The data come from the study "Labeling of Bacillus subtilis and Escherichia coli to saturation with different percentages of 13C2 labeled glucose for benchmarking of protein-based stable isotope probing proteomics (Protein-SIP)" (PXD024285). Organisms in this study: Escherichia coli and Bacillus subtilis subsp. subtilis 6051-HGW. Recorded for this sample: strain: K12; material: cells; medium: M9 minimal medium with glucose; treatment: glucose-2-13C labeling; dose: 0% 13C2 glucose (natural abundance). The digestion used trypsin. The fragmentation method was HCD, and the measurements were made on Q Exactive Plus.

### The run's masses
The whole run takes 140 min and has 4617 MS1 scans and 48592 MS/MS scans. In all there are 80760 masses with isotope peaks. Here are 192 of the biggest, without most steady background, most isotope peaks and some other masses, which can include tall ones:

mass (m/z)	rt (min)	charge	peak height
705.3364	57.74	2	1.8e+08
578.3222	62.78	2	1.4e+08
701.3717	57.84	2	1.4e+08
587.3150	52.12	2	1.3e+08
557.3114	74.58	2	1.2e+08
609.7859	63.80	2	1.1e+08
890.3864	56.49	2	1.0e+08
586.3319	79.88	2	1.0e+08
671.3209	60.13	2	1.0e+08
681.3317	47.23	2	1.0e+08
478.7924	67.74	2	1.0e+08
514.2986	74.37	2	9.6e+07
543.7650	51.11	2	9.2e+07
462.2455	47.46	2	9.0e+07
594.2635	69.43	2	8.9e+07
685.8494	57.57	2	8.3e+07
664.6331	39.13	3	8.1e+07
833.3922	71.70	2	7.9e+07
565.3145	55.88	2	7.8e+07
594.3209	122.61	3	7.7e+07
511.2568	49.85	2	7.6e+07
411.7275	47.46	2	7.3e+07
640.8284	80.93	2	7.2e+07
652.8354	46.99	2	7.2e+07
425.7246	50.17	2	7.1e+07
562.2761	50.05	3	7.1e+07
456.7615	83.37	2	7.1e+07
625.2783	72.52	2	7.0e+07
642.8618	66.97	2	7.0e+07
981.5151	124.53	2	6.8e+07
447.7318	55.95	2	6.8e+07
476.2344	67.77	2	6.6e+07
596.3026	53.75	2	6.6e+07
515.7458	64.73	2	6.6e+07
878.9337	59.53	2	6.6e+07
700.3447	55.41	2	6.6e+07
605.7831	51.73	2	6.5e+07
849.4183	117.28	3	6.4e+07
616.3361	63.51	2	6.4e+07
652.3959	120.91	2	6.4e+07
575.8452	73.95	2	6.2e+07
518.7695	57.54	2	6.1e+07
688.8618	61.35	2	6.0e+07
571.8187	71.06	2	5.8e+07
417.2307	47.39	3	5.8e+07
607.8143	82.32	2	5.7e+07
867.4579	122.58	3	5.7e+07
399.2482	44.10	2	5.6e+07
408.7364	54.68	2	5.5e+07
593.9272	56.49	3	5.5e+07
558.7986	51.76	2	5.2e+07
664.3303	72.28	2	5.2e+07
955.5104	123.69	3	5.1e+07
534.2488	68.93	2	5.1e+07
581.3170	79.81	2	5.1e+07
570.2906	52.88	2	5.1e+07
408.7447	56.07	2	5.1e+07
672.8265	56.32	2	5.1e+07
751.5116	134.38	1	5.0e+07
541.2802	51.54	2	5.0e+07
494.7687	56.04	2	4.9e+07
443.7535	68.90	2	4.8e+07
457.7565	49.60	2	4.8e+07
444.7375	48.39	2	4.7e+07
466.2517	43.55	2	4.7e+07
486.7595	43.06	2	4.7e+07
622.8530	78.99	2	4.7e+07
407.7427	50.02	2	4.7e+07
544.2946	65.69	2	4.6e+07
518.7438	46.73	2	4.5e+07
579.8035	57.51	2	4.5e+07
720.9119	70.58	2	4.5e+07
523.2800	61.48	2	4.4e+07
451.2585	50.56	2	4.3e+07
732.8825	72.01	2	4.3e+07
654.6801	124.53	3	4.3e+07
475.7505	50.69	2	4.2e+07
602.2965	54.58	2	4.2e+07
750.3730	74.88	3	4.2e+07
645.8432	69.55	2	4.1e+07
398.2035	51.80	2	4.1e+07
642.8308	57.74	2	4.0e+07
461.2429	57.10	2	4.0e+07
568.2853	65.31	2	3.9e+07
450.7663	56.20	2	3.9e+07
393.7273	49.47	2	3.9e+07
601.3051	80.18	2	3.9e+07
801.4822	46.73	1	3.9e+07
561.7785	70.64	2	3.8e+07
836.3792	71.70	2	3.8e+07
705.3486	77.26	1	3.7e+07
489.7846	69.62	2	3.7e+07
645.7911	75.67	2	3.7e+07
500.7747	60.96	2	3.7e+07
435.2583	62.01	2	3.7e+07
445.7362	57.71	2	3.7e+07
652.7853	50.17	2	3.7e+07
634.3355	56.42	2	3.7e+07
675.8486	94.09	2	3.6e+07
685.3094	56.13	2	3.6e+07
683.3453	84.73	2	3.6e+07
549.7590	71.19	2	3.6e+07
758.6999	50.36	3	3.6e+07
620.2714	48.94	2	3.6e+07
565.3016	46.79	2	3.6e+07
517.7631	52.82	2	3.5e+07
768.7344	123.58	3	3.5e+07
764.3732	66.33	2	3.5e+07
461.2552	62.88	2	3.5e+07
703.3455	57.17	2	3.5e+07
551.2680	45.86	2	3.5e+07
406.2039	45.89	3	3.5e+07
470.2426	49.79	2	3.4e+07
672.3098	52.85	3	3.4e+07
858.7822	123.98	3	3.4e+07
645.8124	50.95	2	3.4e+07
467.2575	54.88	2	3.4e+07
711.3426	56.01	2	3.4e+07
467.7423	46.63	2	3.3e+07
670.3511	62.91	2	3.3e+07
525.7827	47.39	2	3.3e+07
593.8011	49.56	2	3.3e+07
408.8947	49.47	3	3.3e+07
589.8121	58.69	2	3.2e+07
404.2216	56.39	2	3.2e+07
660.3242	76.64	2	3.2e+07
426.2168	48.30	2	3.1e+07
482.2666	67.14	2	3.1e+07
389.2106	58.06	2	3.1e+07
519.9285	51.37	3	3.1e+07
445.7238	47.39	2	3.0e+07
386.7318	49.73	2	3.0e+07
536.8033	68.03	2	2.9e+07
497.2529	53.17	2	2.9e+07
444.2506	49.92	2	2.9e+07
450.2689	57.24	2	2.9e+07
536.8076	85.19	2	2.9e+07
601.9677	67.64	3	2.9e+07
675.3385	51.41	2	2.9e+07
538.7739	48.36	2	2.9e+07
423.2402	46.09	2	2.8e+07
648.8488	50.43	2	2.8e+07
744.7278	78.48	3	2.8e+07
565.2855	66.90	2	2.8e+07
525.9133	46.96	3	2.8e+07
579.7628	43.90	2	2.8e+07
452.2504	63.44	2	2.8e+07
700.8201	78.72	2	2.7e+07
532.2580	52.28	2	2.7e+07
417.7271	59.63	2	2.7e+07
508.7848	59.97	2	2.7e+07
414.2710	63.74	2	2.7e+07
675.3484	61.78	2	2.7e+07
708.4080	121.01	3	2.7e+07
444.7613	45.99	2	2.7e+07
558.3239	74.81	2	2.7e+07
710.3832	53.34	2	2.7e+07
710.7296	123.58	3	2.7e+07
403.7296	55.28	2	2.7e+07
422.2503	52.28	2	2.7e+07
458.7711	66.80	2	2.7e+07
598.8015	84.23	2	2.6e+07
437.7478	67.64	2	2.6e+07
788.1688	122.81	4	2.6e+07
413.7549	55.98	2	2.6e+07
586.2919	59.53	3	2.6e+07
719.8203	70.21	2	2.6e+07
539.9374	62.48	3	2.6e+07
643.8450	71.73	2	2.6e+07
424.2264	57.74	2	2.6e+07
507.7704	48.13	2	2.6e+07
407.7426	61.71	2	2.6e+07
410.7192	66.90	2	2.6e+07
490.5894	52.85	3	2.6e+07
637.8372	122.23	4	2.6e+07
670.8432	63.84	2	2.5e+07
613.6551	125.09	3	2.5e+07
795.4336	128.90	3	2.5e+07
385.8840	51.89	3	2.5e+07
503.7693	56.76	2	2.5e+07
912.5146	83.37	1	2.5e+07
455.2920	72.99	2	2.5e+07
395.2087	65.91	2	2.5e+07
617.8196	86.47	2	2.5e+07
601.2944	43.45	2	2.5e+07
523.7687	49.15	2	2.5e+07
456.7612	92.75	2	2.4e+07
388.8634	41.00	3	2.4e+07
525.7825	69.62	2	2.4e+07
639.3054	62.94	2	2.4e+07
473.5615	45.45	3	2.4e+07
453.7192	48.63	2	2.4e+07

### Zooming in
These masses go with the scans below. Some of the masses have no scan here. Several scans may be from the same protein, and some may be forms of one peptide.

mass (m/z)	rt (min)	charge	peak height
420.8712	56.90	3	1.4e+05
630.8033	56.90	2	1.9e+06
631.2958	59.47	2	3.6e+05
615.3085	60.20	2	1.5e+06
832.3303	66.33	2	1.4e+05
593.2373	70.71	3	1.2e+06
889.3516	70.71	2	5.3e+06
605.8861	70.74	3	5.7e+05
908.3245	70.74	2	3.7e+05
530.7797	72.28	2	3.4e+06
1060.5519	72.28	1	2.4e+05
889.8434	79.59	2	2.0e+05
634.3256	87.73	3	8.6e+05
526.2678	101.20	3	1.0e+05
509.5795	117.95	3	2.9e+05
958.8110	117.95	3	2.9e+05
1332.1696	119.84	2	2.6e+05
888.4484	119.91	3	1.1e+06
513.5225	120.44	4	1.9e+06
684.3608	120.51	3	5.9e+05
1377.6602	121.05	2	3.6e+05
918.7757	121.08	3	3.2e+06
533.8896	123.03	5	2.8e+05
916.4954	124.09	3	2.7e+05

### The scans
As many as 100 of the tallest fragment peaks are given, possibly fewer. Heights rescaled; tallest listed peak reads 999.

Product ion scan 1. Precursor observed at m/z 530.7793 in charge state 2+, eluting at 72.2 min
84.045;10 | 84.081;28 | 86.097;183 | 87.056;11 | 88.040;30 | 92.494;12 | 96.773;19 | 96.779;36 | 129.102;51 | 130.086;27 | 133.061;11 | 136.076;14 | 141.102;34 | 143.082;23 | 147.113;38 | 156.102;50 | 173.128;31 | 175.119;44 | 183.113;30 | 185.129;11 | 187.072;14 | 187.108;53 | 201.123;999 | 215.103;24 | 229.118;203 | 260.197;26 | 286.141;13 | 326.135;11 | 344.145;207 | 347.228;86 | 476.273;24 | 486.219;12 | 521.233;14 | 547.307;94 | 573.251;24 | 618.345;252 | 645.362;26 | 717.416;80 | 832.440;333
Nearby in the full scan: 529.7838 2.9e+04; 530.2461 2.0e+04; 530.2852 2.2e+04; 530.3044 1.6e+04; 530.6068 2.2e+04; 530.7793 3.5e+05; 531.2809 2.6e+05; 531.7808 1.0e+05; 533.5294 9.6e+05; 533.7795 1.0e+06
Peak identities: 84.045 (immonium E-H2O), 84.081 (immonium K-NH3), 86.097 (immonium L/I), 88.040 (a1+), 129.102 (y1-H2O+), 130.086 (y1-NH3+), 143.082 (int AA), 147.113 (y1+), 187.108 (int DV-CO), 201.123 (a2+), 215.103 (int DV), 229.118 (b2+), 260.197 (y2+), 286.141 (int DVA), 326.135 (b3-H2O+), 344.145 (b3+), 347.228 (y3+), 476.273 (y4+), 547.307 (y5+), 618.345 (y6+), 717.416 (y7+), 832.440 (y8+)
Suggested sequence: DIDVAAESLK
P(correct): 99%

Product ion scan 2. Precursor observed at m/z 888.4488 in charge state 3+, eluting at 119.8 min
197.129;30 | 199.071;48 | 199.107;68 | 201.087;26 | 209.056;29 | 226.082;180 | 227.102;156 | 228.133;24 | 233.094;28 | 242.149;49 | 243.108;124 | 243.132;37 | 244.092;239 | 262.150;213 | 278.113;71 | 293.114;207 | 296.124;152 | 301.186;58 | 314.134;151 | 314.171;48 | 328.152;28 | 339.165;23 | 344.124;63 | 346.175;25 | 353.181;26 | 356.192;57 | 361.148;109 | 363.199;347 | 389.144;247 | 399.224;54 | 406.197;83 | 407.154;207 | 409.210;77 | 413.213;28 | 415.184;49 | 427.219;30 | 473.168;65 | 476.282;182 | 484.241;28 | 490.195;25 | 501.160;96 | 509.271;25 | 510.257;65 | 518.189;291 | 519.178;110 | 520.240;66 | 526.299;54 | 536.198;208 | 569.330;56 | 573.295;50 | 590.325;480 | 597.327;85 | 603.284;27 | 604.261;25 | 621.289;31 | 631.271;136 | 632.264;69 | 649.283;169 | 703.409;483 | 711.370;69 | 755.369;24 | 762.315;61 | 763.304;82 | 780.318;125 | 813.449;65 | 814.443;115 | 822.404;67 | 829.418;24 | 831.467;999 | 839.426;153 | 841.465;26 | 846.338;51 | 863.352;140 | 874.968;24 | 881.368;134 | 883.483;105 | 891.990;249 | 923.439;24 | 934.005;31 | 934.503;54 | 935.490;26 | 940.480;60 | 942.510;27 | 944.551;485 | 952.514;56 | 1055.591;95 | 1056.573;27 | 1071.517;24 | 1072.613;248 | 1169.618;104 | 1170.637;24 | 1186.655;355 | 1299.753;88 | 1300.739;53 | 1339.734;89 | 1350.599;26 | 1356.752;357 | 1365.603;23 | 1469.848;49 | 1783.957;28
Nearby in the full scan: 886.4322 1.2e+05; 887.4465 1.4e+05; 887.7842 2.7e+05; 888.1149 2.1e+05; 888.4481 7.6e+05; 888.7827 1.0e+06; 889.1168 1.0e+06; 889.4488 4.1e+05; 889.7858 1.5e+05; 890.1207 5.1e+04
Peak identities: 199.107 (int TP), 226.082 (b2-H2O+), 227.102 (int PE), 228.133 (int LN), 233.094 (int MT), 242.149 (int QI), 243.108 (int NQ), 243.132 (int EI), 244.092 (b2+), 262.150 (y2+), 278.113 (int NY), 293.114 (int YE), 296.124 (int PES-H2O), 314.134 (int PES), 328.152 (int TPE), 346.175 (y3-NH3+), 356.192 (int LNQ), 363.199 (y3+), 389.144 (b3-H2O+), 406.197 (int YEI), 407.154 (b3+), 413.213 (int GLNQ), 415.184 (int TPES), 427.219 (int PESI), 476.282 (y4+), 484.241 (int PESIG), 518.189 (b4-H2O+), 519.178 (b4-NH3+), 520.240 (int NYEI), 536.198 (b4+), 573.295 (y5-NH3+), 590.325 (y5+), 597.327 (int PESIGL), 621.289 (a5+), 631.271 (b5-H2O+), 632.264 (b5-NH3+), 649.283 (b5+), 703.409 (y6+), 762.315 (b6-H2O+), 763.304 (b6-NH3+), 780.318 (b6+), 813.449 (y7-H2O+), 814.443 (y7-NH3+), 831.467 (y7+), 863.352 (b7-H2O+), 881.368 (b7+), 883.483 (y16-NH3++), 891.990 (y16++), 934.005 (y17-NH3++), 934.503 (y17-NH3++ M+1), 942.510 (y17++), 944.551 (y8+), 1055.591 (y9-NH3+), 1072.613 (y9+), 1169.618 (y10-NH3+), 1186.655 (y10+), 1299.753 (y11+), 1339.734 (y12-NH3+), 1356.752 (y12+), 1469.848 (y13+)
Suggested sequence: ENYEIMTPESIGLNQIQLNLTSR
P(correct): 99%

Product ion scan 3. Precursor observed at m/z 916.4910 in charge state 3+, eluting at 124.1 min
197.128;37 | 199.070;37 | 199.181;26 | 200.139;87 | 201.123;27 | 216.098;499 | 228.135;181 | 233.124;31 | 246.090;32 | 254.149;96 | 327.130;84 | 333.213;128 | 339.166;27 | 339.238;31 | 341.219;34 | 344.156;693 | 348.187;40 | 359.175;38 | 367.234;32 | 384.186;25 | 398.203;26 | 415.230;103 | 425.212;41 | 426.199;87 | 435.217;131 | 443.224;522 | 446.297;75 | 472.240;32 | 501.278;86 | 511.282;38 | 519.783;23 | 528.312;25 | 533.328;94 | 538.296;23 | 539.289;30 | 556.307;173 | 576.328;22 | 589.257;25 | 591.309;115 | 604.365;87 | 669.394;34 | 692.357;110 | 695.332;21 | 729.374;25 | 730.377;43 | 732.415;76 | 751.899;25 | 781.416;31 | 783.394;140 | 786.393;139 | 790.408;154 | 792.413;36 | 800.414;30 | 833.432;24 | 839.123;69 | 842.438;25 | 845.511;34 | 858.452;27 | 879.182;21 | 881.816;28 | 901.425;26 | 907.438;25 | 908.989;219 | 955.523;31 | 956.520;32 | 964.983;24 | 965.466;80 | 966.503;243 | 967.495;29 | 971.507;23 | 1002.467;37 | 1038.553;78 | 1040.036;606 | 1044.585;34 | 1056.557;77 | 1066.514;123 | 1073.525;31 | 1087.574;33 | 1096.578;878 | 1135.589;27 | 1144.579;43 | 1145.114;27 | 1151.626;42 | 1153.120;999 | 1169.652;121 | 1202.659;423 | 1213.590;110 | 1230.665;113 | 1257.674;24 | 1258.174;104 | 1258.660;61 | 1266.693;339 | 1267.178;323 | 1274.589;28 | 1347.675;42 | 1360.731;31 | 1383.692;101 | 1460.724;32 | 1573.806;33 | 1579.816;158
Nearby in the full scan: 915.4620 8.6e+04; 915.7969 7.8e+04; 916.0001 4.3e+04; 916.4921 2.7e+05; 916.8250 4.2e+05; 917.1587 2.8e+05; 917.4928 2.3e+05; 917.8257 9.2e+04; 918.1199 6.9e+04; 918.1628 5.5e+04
Peak identities: 199.070 (b2-NH3+), 200.139 (int QV-CO), 201.123 (int SL), 216.098 (b2+), 228.135 (int QV), 327.130 (b3-NH3+), 333.213 (y3+), 341.219 (int QVI), 344.156 (b3+), 415.230 (a4+), 425.212 (b4-H2O+), 426.199 (b4-NH3+), 443.224 (b4+), 446.297 (y4+), 528.312 (a5+), 533.328 (y5+), 538.296 (b5-H2O+), 556.307 (b5+), 604.365 (y6+), 669.394 (b6+), 845.511 (y8+), 908.989 (y17++), 966.503 (y18++), 1040.036 (y19++), 1087.574 (y20-H2O++), 1096.578 (y20++), 1153.120 (y21++), 1202.659 (y22++), 1230.665 (y12+), 1257.674 (y23-H2O++), 1258.174 (y23-NH3++), 1266.693 (y23++)
Suggested sequence: SQQVIIFDTTLRDGEQALQASLSVK
P(correct): 99%

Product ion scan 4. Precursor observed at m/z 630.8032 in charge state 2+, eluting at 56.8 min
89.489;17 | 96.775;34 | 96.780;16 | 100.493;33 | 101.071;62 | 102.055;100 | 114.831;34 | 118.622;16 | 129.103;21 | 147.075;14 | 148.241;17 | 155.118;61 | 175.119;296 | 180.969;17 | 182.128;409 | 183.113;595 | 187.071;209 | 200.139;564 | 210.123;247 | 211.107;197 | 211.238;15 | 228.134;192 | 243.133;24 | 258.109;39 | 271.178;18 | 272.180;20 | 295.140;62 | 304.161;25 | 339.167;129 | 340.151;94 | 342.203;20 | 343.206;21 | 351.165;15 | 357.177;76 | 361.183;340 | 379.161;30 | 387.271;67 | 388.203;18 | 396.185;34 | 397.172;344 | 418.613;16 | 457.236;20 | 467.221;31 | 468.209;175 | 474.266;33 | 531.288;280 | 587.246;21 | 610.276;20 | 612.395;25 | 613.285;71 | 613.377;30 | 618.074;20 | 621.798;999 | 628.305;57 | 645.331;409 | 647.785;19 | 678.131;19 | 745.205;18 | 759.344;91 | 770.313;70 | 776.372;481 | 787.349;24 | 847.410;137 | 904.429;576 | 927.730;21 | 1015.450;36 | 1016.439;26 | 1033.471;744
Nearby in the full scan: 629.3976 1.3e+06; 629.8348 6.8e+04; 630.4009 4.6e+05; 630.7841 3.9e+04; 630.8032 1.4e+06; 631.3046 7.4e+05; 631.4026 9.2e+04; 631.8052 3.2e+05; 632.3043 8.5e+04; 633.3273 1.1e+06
Peak identities: 101.071 (a1+), 102.055 (immonium E), 175.119 (y1+), 187.071 (int EG), 200.139 (a2+), 210.123 (b2-H2O+), 211.107 (b2-NH3+), 228.134 (b2+), 258.109 (int EGA), 304.161 (y2+), 339.167 (b3-H2O+), 340.151 (b3-NH3+), 357.177 (b3+), 361.183 (y3+), 396.185 (b4-H2O+), 397.172 (b4-NH3+), 457.236 (y4-NH3+), 467.221 (b5-H2O+), 468.209 (b5-NH3+), 474.266 (y4+), 531.288 (y5+), 621.798 (prec-H2O++), 628.305 (y6-NH3+), 645.331 (y6+), 759.344 (y7-NH3+), 770.313 (b8-NH3+), 776.372 (y7+), 847.410 (y8+), 904.429 (y9+), 1016.439 (y10-NH3+), 1033.471 (y10+)
Suggested sequence: QVEGAMNGIGER
P(correct): 99%

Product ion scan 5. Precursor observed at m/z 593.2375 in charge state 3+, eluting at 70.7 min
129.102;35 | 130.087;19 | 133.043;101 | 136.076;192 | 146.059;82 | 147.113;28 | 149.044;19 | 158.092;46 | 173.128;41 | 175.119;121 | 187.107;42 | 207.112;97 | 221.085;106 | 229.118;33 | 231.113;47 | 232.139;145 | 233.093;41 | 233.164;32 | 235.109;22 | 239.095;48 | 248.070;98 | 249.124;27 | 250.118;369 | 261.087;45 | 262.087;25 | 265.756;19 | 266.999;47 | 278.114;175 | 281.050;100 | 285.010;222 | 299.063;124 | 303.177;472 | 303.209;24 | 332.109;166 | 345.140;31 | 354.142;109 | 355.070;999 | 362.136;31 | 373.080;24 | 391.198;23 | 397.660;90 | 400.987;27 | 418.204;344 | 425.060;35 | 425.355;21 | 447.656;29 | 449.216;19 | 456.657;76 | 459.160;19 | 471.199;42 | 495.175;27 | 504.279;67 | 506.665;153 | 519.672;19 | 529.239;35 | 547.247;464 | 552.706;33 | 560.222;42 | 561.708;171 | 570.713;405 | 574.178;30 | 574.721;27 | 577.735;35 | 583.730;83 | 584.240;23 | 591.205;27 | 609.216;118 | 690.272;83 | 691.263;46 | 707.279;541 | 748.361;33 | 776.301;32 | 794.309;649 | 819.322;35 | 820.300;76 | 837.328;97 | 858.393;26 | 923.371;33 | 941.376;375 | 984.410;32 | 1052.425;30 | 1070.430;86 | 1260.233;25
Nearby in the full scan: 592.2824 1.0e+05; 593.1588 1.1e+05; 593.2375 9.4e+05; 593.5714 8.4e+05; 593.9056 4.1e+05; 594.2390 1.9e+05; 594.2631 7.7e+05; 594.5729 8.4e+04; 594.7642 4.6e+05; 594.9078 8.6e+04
Peak identities: 133.043 (immonium C(cam)), 136.076 (immonium Y), 158.092 (y1-NH3+), 175.119 (y1+), 207.112 (int FS-CO), 229.118 (int VE), 232.139 (y2+), 235.109 (int FS), 248.070 (int SC[Carbamidomethyl]), 250.118 (a2+), 261.087 (b2-NH3+), 278.114 (b2+), 303.177 (y3+), 332.109 (int TDD), 345.140 (y6-H2O++), 354.142 (y6++), 362.136 (b3-NH3+), 397.660 (y7++), 418.204 (y4+), 471.199 (y8++), 495.175 (int YTDD), 529.239 (y5-H2O+), 547.247 (y5+), 591.205 (b5-H2O+), 609.216 (b5+), 690.272 (b6-H2O+), 691.263 (b6-NH3+), 707.279 (y6+), 776.301 (y7-H2O+), 794.309 (y7+), 819.322 (b7-H2O+), 820.300 (b7-NH3+), 837.328 (b7+), 923.371 (y8-H2O+), 941.376 (y8+), 1070.430 (y9+)
Suggested sequence: NYTDDVEFSC[Carbamidomethyl]EDAGR
P(correct): 99%

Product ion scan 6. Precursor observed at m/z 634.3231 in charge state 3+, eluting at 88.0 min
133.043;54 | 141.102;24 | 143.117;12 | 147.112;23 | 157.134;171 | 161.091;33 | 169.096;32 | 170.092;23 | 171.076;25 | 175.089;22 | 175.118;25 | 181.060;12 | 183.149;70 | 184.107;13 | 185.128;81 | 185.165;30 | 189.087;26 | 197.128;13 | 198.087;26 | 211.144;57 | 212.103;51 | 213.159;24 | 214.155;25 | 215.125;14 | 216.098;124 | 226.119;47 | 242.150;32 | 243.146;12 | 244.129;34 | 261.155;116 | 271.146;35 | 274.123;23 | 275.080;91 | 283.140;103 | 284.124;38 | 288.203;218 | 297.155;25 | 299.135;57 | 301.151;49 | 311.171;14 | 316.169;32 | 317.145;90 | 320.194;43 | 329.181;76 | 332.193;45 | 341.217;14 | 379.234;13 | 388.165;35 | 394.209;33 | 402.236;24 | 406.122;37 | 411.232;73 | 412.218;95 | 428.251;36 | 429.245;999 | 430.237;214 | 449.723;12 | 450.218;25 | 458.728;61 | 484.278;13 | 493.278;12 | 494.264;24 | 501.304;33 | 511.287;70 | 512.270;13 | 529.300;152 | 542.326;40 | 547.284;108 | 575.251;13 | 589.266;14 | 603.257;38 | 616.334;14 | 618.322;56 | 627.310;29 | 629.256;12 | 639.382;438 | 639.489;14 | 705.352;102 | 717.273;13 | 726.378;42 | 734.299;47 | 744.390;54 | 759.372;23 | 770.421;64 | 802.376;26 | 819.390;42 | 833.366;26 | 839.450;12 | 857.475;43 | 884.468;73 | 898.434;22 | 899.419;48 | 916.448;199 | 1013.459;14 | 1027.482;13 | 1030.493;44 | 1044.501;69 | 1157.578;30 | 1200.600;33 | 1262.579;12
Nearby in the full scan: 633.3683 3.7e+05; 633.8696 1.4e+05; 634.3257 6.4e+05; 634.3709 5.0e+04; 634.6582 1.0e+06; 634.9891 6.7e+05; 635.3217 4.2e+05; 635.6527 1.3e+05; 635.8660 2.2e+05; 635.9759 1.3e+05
Peak identities: 133.043 (immonium C(cam)), 141.102 (int PA-CO), 147.112 (y1+), 161.091 (a2+), 169.096 (int PA), 171.076 (b2-H2O+), 183.149 (int PI-CO), 185.165 (int LV-CO), 189.087 (b2+), 198.087 (int SQ-H2O), 211.144 (int PI), 213.159 (int LV), 214.155 (int QL-CO), 215.125 (y4++), 216.098 (int SQ), 242.150 (int QL), 243.146 (y2-H2O+), 244.129 (y2-NH3+), 261.155 (y2+), 274.123 (int IC[Carbamidomethyl]), 275.080 (int C[Carbamidomethyl]N), 283.140 (int PAN), 299.135 (b3-H2O+), 311.171 (int SQL-H2O), 317.145 (b3+), 320.194 (y6++), 329.181 (int SQL), 332.193 (y3+), 341.217 (int QLV), 379.234 (int PIPA), 388.165 (int IC[Carbamidomethyl]N), 402.236 (a4+), 406.122 (int C[Carbamidomethyl]NM), 411.232 (y4-H2O+), 412.218 (b4-H2O+), 428.251 (int SQLV), 429.245 (y4+), 430.237 (b4+), 493.278 (int PIPAN), 501.304 (a5+), 511.287 (b5-H2O+), 512.270 (b5-NH3+), 529.300 (b5+), 542.326 (y5+), 616.334 (b6+), 639.382 (y6+), 726.378 (b7-H2O+), 744.390 (b7+), 770.421 (y7+), 839.450 (b8-H2O+), 857.475 (b8+), 884.468 (y8+), 1027.482 (y9-NH3+), 1044.501 (y9+), 1157.578 (y10+), 1262.579 (b11+)
Suggested sequence: TSQLVSQIC[Carbamidomethyl]NMPIPANK
P(correct): 99%
Probably co-isolated: AIMASDLGLNPNSAGSDIR (3+), giving 175.118 (y1+), 185.128 (b2+), 288.203 (y2+), 316.169 (b3+), 547.284 (y5+), 589.266 (b6+), 618.322 (y6+), 705.352 (y7+), 759.372 (b8+), 819.390 (y8+), 916.448 (y9+), 1030.493 (y10+), 1200.600 (y12+)

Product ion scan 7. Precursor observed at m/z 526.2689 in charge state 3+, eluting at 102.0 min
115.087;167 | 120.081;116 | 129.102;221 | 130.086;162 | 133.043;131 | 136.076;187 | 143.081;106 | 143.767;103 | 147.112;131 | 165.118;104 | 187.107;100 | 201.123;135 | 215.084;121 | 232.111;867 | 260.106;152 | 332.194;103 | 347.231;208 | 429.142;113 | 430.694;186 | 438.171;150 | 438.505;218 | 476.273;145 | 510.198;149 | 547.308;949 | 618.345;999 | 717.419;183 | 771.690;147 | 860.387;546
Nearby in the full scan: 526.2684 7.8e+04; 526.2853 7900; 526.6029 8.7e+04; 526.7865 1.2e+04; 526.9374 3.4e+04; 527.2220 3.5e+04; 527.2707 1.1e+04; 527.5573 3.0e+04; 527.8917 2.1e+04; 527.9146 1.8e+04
Compared with scan 1, this peptide measures about 516.24 Da heavier. The peaks in common include that scan's y1+, y3+, y4+, y5+, y6+ and y7+. Shifted by that mass: that scan's b3+ to 860.387 (b7+ here).
Peak identities: 115.087 (int AA-CO), 129.102 (y1-H2O+), 130.086 (y1-NH3+), 133.043 (a1+), 143.081 (int AA), 147.112 (y1+), 201.123 (int SL), 232.111 (a2+), 260.106 (b2+), 347.231 (y3+), 430.694 (b7++), 476.273 (y4+), 547.308 (y5+), 618.345 (y6+), 717.419 (y7+), 860.387 (b7+)
Suggested sequence: C[Carbamidomethyl]VEKDIDVAAESLK
P(correct): 99%

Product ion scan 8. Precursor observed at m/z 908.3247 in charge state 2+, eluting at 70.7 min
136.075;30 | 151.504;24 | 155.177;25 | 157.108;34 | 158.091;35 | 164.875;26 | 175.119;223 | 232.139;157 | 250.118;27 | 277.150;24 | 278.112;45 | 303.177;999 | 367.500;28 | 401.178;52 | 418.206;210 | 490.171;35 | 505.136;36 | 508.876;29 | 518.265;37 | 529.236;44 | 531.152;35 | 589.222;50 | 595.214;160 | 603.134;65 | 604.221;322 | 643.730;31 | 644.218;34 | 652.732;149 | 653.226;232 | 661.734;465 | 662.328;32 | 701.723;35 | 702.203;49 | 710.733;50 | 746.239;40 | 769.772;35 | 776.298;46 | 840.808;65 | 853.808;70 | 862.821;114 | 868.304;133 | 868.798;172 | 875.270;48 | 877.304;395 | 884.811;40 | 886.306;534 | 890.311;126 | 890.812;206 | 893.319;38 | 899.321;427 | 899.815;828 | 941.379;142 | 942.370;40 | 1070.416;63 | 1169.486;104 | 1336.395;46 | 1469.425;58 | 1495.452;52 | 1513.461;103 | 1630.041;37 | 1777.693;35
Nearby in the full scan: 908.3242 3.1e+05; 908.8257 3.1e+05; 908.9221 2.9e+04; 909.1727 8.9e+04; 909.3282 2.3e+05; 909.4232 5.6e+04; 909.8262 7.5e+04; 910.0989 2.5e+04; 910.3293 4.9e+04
Compared with scan 5, this peptide measures about 37.94 Da heavier. Recurring here: that scan's b2+, y1+, y2+, y3+, y4+, y8+ and y9+. Moved by the same mass: that scan's b7+ to 875.270.
Peak identities: 136.075 (immonium Y), 157.108 (y1-H2O+), 158.091 (y1-NH3+), 175.119 (y1+), 232.139 (y2+), 250.118 (a2+), 278.112 (b2+), 303.177 (y3+), 401.178 (y4-NH3+), 418.206 (y4+), 529.236 (y5-H2O+), 710.733 (y12-NH3++), 746.239 (b6+), 769.772 (y13++), 776.298 (y7-H2O+), 875.270 (b7+), 899.321 (prec-H2O++), 899.815 (prec-NH3++), 941.379 (y8+), 1070.416 (y9+), 1169.486 (y10+), 1495.452 (b12-H2O+), 1513.461 (b12+)
Suggested sequence: NYTDDVEFSC[Carbamidomethyl]EDAGR with a calcium ion in place of two protons (+37.947 Da); the site is not settled
P(correct): 90%

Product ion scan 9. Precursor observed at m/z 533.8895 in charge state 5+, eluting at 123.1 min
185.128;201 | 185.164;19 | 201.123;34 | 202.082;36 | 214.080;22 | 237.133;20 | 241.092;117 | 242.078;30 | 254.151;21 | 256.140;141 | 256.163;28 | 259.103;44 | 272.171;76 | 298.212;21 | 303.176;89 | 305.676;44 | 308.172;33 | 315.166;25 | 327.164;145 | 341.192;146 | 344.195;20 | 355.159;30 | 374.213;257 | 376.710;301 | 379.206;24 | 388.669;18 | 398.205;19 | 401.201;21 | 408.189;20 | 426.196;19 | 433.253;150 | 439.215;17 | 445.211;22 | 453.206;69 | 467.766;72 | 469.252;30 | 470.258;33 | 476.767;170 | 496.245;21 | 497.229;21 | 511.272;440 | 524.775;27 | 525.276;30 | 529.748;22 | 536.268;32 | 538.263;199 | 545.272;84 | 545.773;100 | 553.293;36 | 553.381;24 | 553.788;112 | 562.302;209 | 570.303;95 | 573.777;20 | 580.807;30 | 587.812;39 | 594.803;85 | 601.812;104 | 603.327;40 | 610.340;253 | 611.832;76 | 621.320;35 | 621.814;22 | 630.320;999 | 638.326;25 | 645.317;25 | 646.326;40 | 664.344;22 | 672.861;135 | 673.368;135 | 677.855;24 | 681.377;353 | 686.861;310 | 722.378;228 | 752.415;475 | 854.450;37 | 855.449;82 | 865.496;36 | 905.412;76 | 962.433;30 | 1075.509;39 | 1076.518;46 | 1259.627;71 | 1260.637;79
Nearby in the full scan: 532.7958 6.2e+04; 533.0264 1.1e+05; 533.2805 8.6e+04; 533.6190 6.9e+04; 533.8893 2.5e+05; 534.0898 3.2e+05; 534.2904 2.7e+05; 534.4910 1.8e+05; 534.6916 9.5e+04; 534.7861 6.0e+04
Peak identities: 185.128 (b2+), 201.123 (int IS), 202.082 (int NS), 237.133 (int VH), 241.092 (int GNS-H2O), 256.140 (y5++), 256.163 (int LAA), 259.103 (int GNS), 298.212 (b3+), 303.176 (y3+), 305.676 (y6++), 308.172 (int AVH), 315.166 (int NSL), 341.192 (y7++), 374.213 (y4+), 376.710 (y8++), 379.206 (int AAVH), 433.253 (y9++), 467.766 (y10-H2O++), 476.767 (y10++), 511.272 (y5+), 525.276 (y11-NH3++), 536.268 (b10-H2O++), 545.272 (b10++), 545.773 (b10++ M+1), 553.293 (y12-H2O++), 553.788 (y12-NH3++), 562.302 (y12++), 601.812 (b11++), 610.340 (y6+), 611.832 (y13++), 621.320 (b12-H2O++), 630.320 (b12++), 664.344 (y7-NH3+), 677.855 (b13-H2O++), 681.377 (y7+), 686.861 (b13++), 722.378 (b14++), 752.415 (y8+), 865.496 (y9+), 1259.627 (b12+), 1260.637 (b12+ M+1)
Suggested sequence: AIISVHTHDDLGLAVGNSLAAVHAGAR
P(correct): 99%
Probably co-isolated: IATDPFVGNLTFFR (3+), giving 401.201 (b4+), 469.252 (y3+), 570.303 (y4+), 854.450 (y7+)

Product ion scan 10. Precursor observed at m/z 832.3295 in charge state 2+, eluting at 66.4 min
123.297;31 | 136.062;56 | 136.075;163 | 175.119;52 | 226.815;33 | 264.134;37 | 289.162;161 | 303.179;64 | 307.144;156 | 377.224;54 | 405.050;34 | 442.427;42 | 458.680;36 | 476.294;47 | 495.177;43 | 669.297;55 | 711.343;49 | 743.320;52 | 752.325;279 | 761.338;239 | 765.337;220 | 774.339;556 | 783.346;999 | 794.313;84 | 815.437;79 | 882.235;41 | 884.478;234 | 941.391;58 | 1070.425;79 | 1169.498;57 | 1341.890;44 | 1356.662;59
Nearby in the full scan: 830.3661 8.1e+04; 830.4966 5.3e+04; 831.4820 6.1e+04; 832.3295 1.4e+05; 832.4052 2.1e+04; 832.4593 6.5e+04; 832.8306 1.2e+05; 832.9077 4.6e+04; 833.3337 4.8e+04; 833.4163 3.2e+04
Relative to scan 5, the neutral mass is about 114.05 Da lighter. Shared peaks include that scan's y1+, y3+, y7+, y8+ and y9+. Moved by the same mass: scan 5's b5+ to 495.177 (b4+ here).
Peak identities: 136.075 (immonium Y), 175.119 (y1+), 303.179 (y3+), 495.177 (b4+), 794.313 (y7+), 941.391 (y8+), 1070.425 (y9+), 1169.498 (y10+)
Suggested sequence: YTDDVEFSC[Carbamidomethyl]EDAGR
P(correct): 90%

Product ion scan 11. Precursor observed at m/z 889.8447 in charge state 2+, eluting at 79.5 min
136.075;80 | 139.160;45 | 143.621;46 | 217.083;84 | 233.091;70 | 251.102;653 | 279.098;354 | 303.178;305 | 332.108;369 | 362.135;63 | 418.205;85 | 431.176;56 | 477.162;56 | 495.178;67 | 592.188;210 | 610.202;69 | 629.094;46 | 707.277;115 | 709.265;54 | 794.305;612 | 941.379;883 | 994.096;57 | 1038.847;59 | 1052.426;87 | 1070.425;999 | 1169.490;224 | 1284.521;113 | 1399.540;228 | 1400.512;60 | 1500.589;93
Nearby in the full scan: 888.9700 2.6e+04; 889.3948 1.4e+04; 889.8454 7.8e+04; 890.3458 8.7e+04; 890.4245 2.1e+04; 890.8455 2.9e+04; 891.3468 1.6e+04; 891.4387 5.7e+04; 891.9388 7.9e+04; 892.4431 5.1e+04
Compared with scan 5, the neutral mass is about 0.98 Da heavier. Recurring here: scan 5's y3+, y4+, y6+, y7+, y8+ and y9+. Moved by the same mass: scan 5's b2+ to 279.098, b5+ to 610.202.
Peak identities: 136.075 (immonium Y), 217.083 (int TD), 251.102 (a2+), 279.098 (b2+), 303.178 (y3+), 332.108 (int TDD), 362.135 (b3-H2O+), 418.205 (y4+), 431.176 (int TDDV), 477.162 (b4-H2O+), 495.178 (b4+), 592.188 (b5-H2O+), 610.202 (b5+), 707.277 (y6+), 709.265 (b6+), 794.305 (y7+), 941.379 (y8+), 1052.426 (y9-H2O+), 1070.425 (y9+), 1169.490 (y10+), 1284.521 (y11+), 1399.540 (y12+), 1500.589 (y13+)
Suggested sequence: N[Deamidated]YTDDVEFSC[Carbamidomethyl]EDAGR
P(correct): 98%

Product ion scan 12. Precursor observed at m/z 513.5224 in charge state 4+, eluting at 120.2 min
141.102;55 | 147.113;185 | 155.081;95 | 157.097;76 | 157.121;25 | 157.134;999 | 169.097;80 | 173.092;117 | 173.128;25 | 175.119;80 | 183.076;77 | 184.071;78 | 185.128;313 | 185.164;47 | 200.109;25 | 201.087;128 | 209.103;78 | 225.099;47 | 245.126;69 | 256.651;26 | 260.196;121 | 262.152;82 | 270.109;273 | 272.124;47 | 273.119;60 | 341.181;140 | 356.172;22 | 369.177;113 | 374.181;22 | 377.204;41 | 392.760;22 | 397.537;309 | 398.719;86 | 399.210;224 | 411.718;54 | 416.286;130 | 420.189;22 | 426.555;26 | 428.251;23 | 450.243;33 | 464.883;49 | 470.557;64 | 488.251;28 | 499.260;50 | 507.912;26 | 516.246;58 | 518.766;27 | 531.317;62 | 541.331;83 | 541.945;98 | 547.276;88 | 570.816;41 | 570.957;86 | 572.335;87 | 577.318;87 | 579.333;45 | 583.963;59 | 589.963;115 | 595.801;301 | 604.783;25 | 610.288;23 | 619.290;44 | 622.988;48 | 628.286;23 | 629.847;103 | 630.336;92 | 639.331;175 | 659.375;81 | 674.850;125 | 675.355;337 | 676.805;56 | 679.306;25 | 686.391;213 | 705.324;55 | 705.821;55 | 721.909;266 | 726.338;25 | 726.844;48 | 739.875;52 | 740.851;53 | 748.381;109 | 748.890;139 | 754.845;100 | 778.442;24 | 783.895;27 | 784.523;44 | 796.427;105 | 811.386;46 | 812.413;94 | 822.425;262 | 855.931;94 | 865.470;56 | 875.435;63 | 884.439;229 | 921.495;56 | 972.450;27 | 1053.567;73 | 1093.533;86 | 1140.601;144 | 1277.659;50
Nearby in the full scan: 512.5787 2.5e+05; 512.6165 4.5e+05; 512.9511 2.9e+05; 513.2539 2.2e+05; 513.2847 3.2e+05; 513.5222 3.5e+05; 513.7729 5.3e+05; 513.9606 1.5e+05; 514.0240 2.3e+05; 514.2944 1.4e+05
Peak identities: 147.113 (y1+), 157.097 (int VG), 157.134 (a2+), 185.128 (b2+), 209.103 (int AH), 225.099 (int HS), 260.196 (y2+), 272.124 (int DGV), 273.119 (int GSGA), 356.172 (int FAH), 398.719 (y7++), 416.286 (y4+), 426.555 (y12+++), 428.251 (b5+), 450.243 (y13+++), 499.260 (y14+++), 531.317 (y5+), 541.945 (y16+++), 570.957 (y17+++), 589.963 (y18+++), 622.988 (y19+++), 639.331 (y12++), 659.375 (y6+), 674.850 (y13++), 739.875 (y14-NH3++), 748.381 (y14++), 783.895 (y15++), 796.427 (y7+), 812.413 (y16++), 855.931 (y17++), 875.435 (y18-H2O++), 884.439 (y18++), 1053.567 (y10+), 1140.601 (y11+), 1277.659 (y12+)
Suggested sequence: AIVGSGAFAHSSGIHQDGVLK
P(correct): 99%
Probably co-isolated: EAFPGDVFYLHSR (3+), giving 175.119 (y1+), 201.087 (b2+), 262.152 (y2+), 399.210 (y3+), 675.355 (y5+), 822.425 (y6+), 921.495 (y7+)

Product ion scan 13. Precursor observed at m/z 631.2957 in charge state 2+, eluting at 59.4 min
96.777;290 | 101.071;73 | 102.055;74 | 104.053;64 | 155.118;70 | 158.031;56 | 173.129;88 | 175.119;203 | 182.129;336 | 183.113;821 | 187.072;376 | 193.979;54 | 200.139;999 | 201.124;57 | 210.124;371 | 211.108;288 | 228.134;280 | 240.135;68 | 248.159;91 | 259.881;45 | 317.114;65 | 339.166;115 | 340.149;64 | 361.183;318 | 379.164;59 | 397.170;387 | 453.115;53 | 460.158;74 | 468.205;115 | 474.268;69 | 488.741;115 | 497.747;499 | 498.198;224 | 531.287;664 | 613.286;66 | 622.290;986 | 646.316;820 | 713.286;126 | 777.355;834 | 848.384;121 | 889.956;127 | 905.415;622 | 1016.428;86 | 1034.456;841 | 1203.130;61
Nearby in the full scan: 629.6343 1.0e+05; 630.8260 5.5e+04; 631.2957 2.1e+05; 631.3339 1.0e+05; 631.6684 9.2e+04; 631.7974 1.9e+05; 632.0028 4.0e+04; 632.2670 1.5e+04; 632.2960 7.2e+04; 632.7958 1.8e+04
Compared with scan 4, this peptide measures about 0.99 Da heavier. Shared peaks include that scan's b2+, y1+, y3+, y4+ and y5+. Moved by the same mass: that scan's y6+ to 646.316, y7+ to 777.355, y9+ to 905.415, y10+ to 1034.456.
Peak identities: 101.071 (a1+), 102.055 (immonium E), 104.053 (immonium M), 175.119 (y1+), 187.072 (int EG), 200.139 (a2+), 210.124 (b2-H2O+), 211.108 (b2-NH3+), 228.134 (b2+), 339.166 (b3-H2O+), 340.149 (b3-NH3+), 361.183 (y3+), 397.170 (b4-NH3+), 468.205 (b5-NH3+), 474.268 (y4+), 531.287 (y5+), 622.290 (prec-H2O++), 646.316 (y6+), 713.286 (b7-H2O+), 777.355 (y7+), 905.415 (y9+), 1034.456 (y10+)
Suggested sequence: QVEGAMN[Deamidated]GIGER
P(correct): 99%

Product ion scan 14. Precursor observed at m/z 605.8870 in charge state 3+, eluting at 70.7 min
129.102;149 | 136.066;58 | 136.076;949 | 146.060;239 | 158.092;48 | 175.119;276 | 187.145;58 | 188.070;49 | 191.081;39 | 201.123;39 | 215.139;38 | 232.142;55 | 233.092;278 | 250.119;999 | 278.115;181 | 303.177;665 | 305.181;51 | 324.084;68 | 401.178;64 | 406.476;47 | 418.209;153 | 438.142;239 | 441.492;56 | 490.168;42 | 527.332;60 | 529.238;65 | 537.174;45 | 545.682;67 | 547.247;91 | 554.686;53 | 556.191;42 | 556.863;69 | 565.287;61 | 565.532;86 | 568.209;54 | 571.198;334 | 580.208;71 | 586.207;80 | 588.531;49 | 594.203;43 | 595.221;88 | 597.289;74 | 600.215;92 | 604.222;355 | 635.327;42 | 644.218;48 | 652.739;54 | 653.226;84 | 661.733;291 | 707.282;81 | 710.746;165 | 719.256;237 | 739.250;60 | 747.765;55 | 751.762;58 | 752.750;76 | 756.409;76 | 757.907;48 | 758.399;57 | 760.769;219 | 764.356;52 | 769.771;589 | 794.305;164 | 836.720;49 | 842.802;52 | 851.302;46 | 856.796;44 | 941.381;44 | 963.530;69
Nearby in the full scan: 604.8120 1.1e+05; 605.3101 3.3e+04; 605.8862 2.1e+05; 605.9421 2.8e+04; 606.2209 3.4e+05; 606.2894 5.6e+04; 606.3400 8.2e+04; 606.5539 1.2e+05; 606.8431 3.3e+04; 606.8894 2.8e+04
Same neutral mass as scan 8, at another charge and at about the same time. A modification may sit on another residue here, which would move the fragments between the two sites. Recurring here: that scan's b2+, y1+, y2+, y3+, y4+, y8+ and y13++.
Peak identities: 136.076 (immonium Y), 158.092 (y1-NH3+), 175.119 (y1+), 232.142 (y2+), 250.119 (a2+), 278.115 (b2+), 303.177 (y3+), 401.178 (y4-NH3+), 418.209 (y4+), 529.238 (y5-H2O+), 545.682 (y9-H2O++), 547.247 (y5+), 554.686 (y9++), 595.221 (y10-H2O++), 600.215 (prec-NH3+++), 604.222 (y10++), 652.739 (y11-H2O++), 653.226 (y11-NH3++), 661.733 (y11++), 707.282 (y6+), 710.746 (y12-NH3++), 719.256 (y12++), 760.769 (y13-H2O++), 769.771 (y13++), 794.305 (y7+), 842.802 (y14-NH3++), 851.302 (y14++), 941.381 (y8+)
Suggested sequence: NYTDDVEFSC[Carbamidomethyl]EDAGR plus a calcium ion in place of two protons (+37.947 Da), site not determined
P(correct): 90%

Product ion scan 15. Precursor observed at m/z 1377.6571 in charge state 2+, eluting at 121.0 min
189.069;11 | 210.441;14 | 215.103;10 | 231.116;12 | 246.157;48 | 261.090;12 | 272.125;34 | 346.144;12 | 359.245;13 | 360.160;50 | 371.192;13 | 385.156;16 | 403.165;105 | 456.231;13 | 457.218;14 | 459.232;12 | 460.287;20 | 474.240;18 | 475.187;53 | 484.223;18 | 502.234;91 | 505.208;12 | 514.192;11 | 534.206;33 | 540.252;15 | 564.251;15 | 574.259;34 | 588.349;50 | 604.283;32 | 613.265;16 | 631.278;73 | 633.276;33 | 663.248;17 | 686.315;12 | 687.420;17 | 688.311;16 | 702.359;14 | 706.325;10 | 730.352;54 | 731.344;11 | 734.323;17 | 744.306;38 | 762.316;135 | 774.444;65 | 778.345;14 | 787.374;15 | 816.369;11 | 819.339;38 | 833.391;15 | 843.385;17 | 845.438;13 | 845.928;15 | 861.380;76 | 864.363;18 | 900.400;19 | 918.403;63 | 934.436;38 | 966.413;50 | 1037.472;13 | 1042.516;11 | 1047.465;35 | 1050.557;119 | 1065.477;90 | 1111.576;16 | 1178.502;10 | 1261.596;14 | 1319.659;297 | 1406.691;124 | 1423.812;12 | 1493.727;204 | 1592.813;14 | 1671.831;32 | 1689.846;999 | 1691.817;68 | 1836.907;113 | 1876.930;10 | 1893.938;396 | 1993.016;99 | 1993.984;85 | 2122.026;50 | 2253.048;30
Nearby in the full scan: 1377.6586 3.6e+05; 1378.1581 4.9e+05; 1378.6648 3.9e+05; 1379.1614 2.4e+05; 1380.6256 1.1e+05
Peak identities: 189.069 (b2+), 215.103 (int VD), 231.116 (int VM), 246.157 (y2+), 261.090 (int ME), 272.125 (int GVD), 346.144 (int DVM), 359.245 (y3+), 360.160 (int VME), 371.192 (int GVDV), 385.156 (b4-H2O+), 403.165 (b4+), 460.287 (y4+), 474.240 (a5+), 475.187 (int DVME), 484.223 (b5-H2O+), 502.234 (b5+), 588.349 (y5+), 633.276 (b6+), 687.420 (y6+), 734.323 (a7+), 744.306 (b7-H2O+), 762.316 (b7+), 774.444 (y7+), 833.391 (a8+), 843.385 (b8-H2O+), 861.380 (b8+), 900.400 (b9-H2O+), 918.403 (b9+), 1047.465 (b10-H2O+), 1050.557 (y9+), 1065.477 (b10+), 1261.596 (b12+), 1319.659 (y12+), 1406.691 (y13+), 1493.727 (y14+), 1671.831 (y16-H2O+), 1689.846 (y16+), 1836.907 (y17+), 1876.930 (y18-NH3+), 1893.938 (y18+), 1993.016 (y19+), 2122.026 (y20+)
Suggested sequence: MGVDVMEVGFPVSSPGDFESVQTIAR
P(correct): 99%

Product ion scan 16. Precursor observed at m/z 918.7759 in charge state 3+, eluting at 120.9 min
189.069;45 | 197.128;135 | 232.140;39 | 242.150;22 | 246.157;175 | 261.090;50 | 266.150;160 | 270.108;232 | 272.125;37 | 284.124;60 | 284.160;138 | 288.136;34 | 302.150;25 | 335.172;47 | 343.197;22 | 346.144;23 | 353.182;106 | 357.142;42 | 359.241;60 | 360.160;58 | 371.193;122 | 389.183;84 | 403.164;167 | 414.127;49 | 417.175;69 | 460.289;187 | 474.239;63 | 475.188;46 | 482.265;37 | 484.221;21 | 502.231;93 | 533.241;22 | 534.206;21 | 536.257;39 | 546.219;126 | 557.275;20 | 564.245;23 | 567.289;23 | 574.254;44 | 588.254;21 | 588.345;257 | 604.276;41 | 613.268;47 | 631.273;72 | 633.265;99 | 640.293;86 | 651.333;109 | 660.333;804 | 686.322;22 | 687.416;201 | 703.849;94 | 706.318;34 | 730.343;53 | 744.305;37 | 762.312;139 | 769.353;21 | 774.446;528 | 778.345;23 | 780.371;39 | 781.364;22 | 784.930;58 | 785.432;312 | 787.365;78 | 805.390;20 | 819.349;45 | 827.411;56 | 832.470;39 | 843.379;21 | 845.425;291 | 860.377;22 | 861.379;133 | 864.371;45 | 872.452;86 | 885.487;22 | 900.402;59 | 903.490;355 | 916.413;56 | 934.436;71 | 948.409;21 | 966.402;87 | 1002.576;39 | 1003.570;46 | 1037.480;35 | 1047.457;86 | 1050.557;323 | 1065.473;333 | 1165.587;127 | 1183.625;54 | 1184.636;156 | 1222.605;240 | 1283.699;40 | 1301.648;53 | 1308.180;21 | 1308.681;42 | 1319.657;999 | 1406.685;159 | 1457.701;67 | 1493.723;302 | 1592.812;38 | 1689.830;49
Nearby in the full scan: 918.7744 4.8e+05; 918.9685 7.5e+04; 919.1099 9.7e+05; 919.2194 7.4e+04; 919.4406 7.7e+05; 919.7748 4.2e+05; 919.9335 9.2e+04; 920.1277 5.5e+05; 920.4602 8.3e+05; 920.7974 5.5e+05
Same neutral mass as scan 15, at another charge and at about the same time. Recurring here: that scan's y5+, y6+, y7+, y9+, y12+, y13+, y14+ and y16+.
Peak identities: 189.069 (b2+), 197.128 (int PV), 246.157 (y2+), 261.090 (int ME), 266.150 (int PVS-H2O), 270.108 (int PGD), 272.125 (int GVD), 284.160 (int PVS), 288.136 (b3+), 302.150 (int GFP), 343.197 (int QTI), 346.144 (int DVM), 357.142 (int SPGD), 359.241 (y3+), 360.160 (int VME), 371.193 (int GVDV), 403.164 (b4+), 417.175 (int PGDF), 460.289 (y4+), 474.239 (a5+), 475.188 (int DVME), 484.221 (b5-H2O+), 502.231 (b5+), 546.219 (int PGDFE), 588.345 (y5+), 633.265 (b6+), 651.333 (y12-H2O++), 660.333 (y12++), 687.416 (y6+), 703.849 (y13++), 744.305 (b7-H2O+), 762.312 (b7+), 774.446 (y7+), 843.379 (b8-H2O+), 845.425 (y16++), 861.379 (b8+), 885.487 (y8-H2O+), 900.402 (b9-H2O+), 903.490 (y8+), 1037.480 (a10+), 1047.457 (b10-H2O+), 1050.557 (y9+), 1065.473 (b10+), 1165.587 (y10+), 1222.605 (y11+), 1301.648 (y12-H2O+), 1319.657 (y12+), 1406.685 (y13+), 1493.723 (y14+), 1592.812 (y15+), 1689.830 (y16+)
Suggested sequence: MGVDVMEVGFPVSSPGDFESVQTIAR
P(correct): 99%

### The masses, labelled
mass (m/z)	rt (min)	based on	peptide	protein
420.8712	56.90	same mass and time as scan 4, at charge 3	QVEGAMNGIGER	leuA
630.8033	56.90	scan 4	QVEGAMNGIGER	leuA
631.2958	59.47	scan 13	QVEGAMN[Deamidated]GIGER	leuA
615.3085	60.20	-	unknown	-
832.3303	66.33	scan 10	YTDDVEFSC[Carbamidomethyl]EDAGR	leuA
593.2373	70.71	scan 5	NYTDDVEFSC[Carbamidomethyl]EDAGR	leuA
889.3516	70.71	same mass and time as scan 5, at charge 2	NYTDDVEFSC[Carbamidomethyl]EDAGR	leuA
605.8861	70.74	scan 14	NYTDDVEFSC[Carbamidomethyl]EDAGR + a calcium ion in place of two protons (+37.947 Da) (site open)	leuA
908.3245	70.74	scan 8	NYTDDVEFSC[Carbamidomethyl]EDAGR and a calcium ion in place of two protons (+37.947 Da), position not fixed by the fragments	leuA
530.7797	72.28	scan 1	DIDVAAESLK	leuA
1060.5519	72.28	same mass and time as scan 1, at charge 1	DIDVAAESLK	leuA
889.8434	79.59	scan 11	N[Deamidated]YTDDVEFSC[Carbamidomethyl]EDAGR	leuA
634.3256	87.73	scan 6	TSQLVSQIC[Carbamidomethyl]NMPIPANK	leuA
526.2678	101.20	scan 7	C[Carbamidomethyl]VEKDIDVAAESLK	leuA
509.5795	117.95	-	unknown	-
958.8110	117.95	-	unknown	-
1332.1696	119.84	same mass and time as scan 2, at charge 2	ENYEIMTPESIGLNQIQLNLTSR	leuA
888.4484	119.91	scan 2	ENYEIMTPESIGLNQIQLNLTSR	leuA
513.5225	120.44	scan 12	AIVGSGAFAHSSGIHQDGVLK	leuA
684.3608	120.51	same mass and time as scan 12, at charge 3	AIVGSGAFAHSSGIHQDGVLK	leuA
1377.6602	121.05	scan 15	MGVDVMEVGFPVSSPGDFESVQTIAR	leuA
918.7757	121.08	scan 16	MGVDVMEVGFPVSSPGDFESVQTIAR	leuA
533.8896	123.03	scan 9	AIISVHTHDDLGLAVGNSLAAVHAGAR	leuA
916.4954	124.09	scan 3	SQQVIIFDTTLRDGEQALQASLSVK	leuA

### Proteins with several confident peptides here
- Scans 1, 2, 3, 4, 5, 6, 7, 8, 9, 10, 11, 12, 13, 14, 15 and 16: 11 peptides of 2-isopropylmalate synthase (leuA, P09151). These scans cover residues 2-26, 38-63, 76-89, 131-145, 197-235, 269-306 and 309-331 of its 523 residues.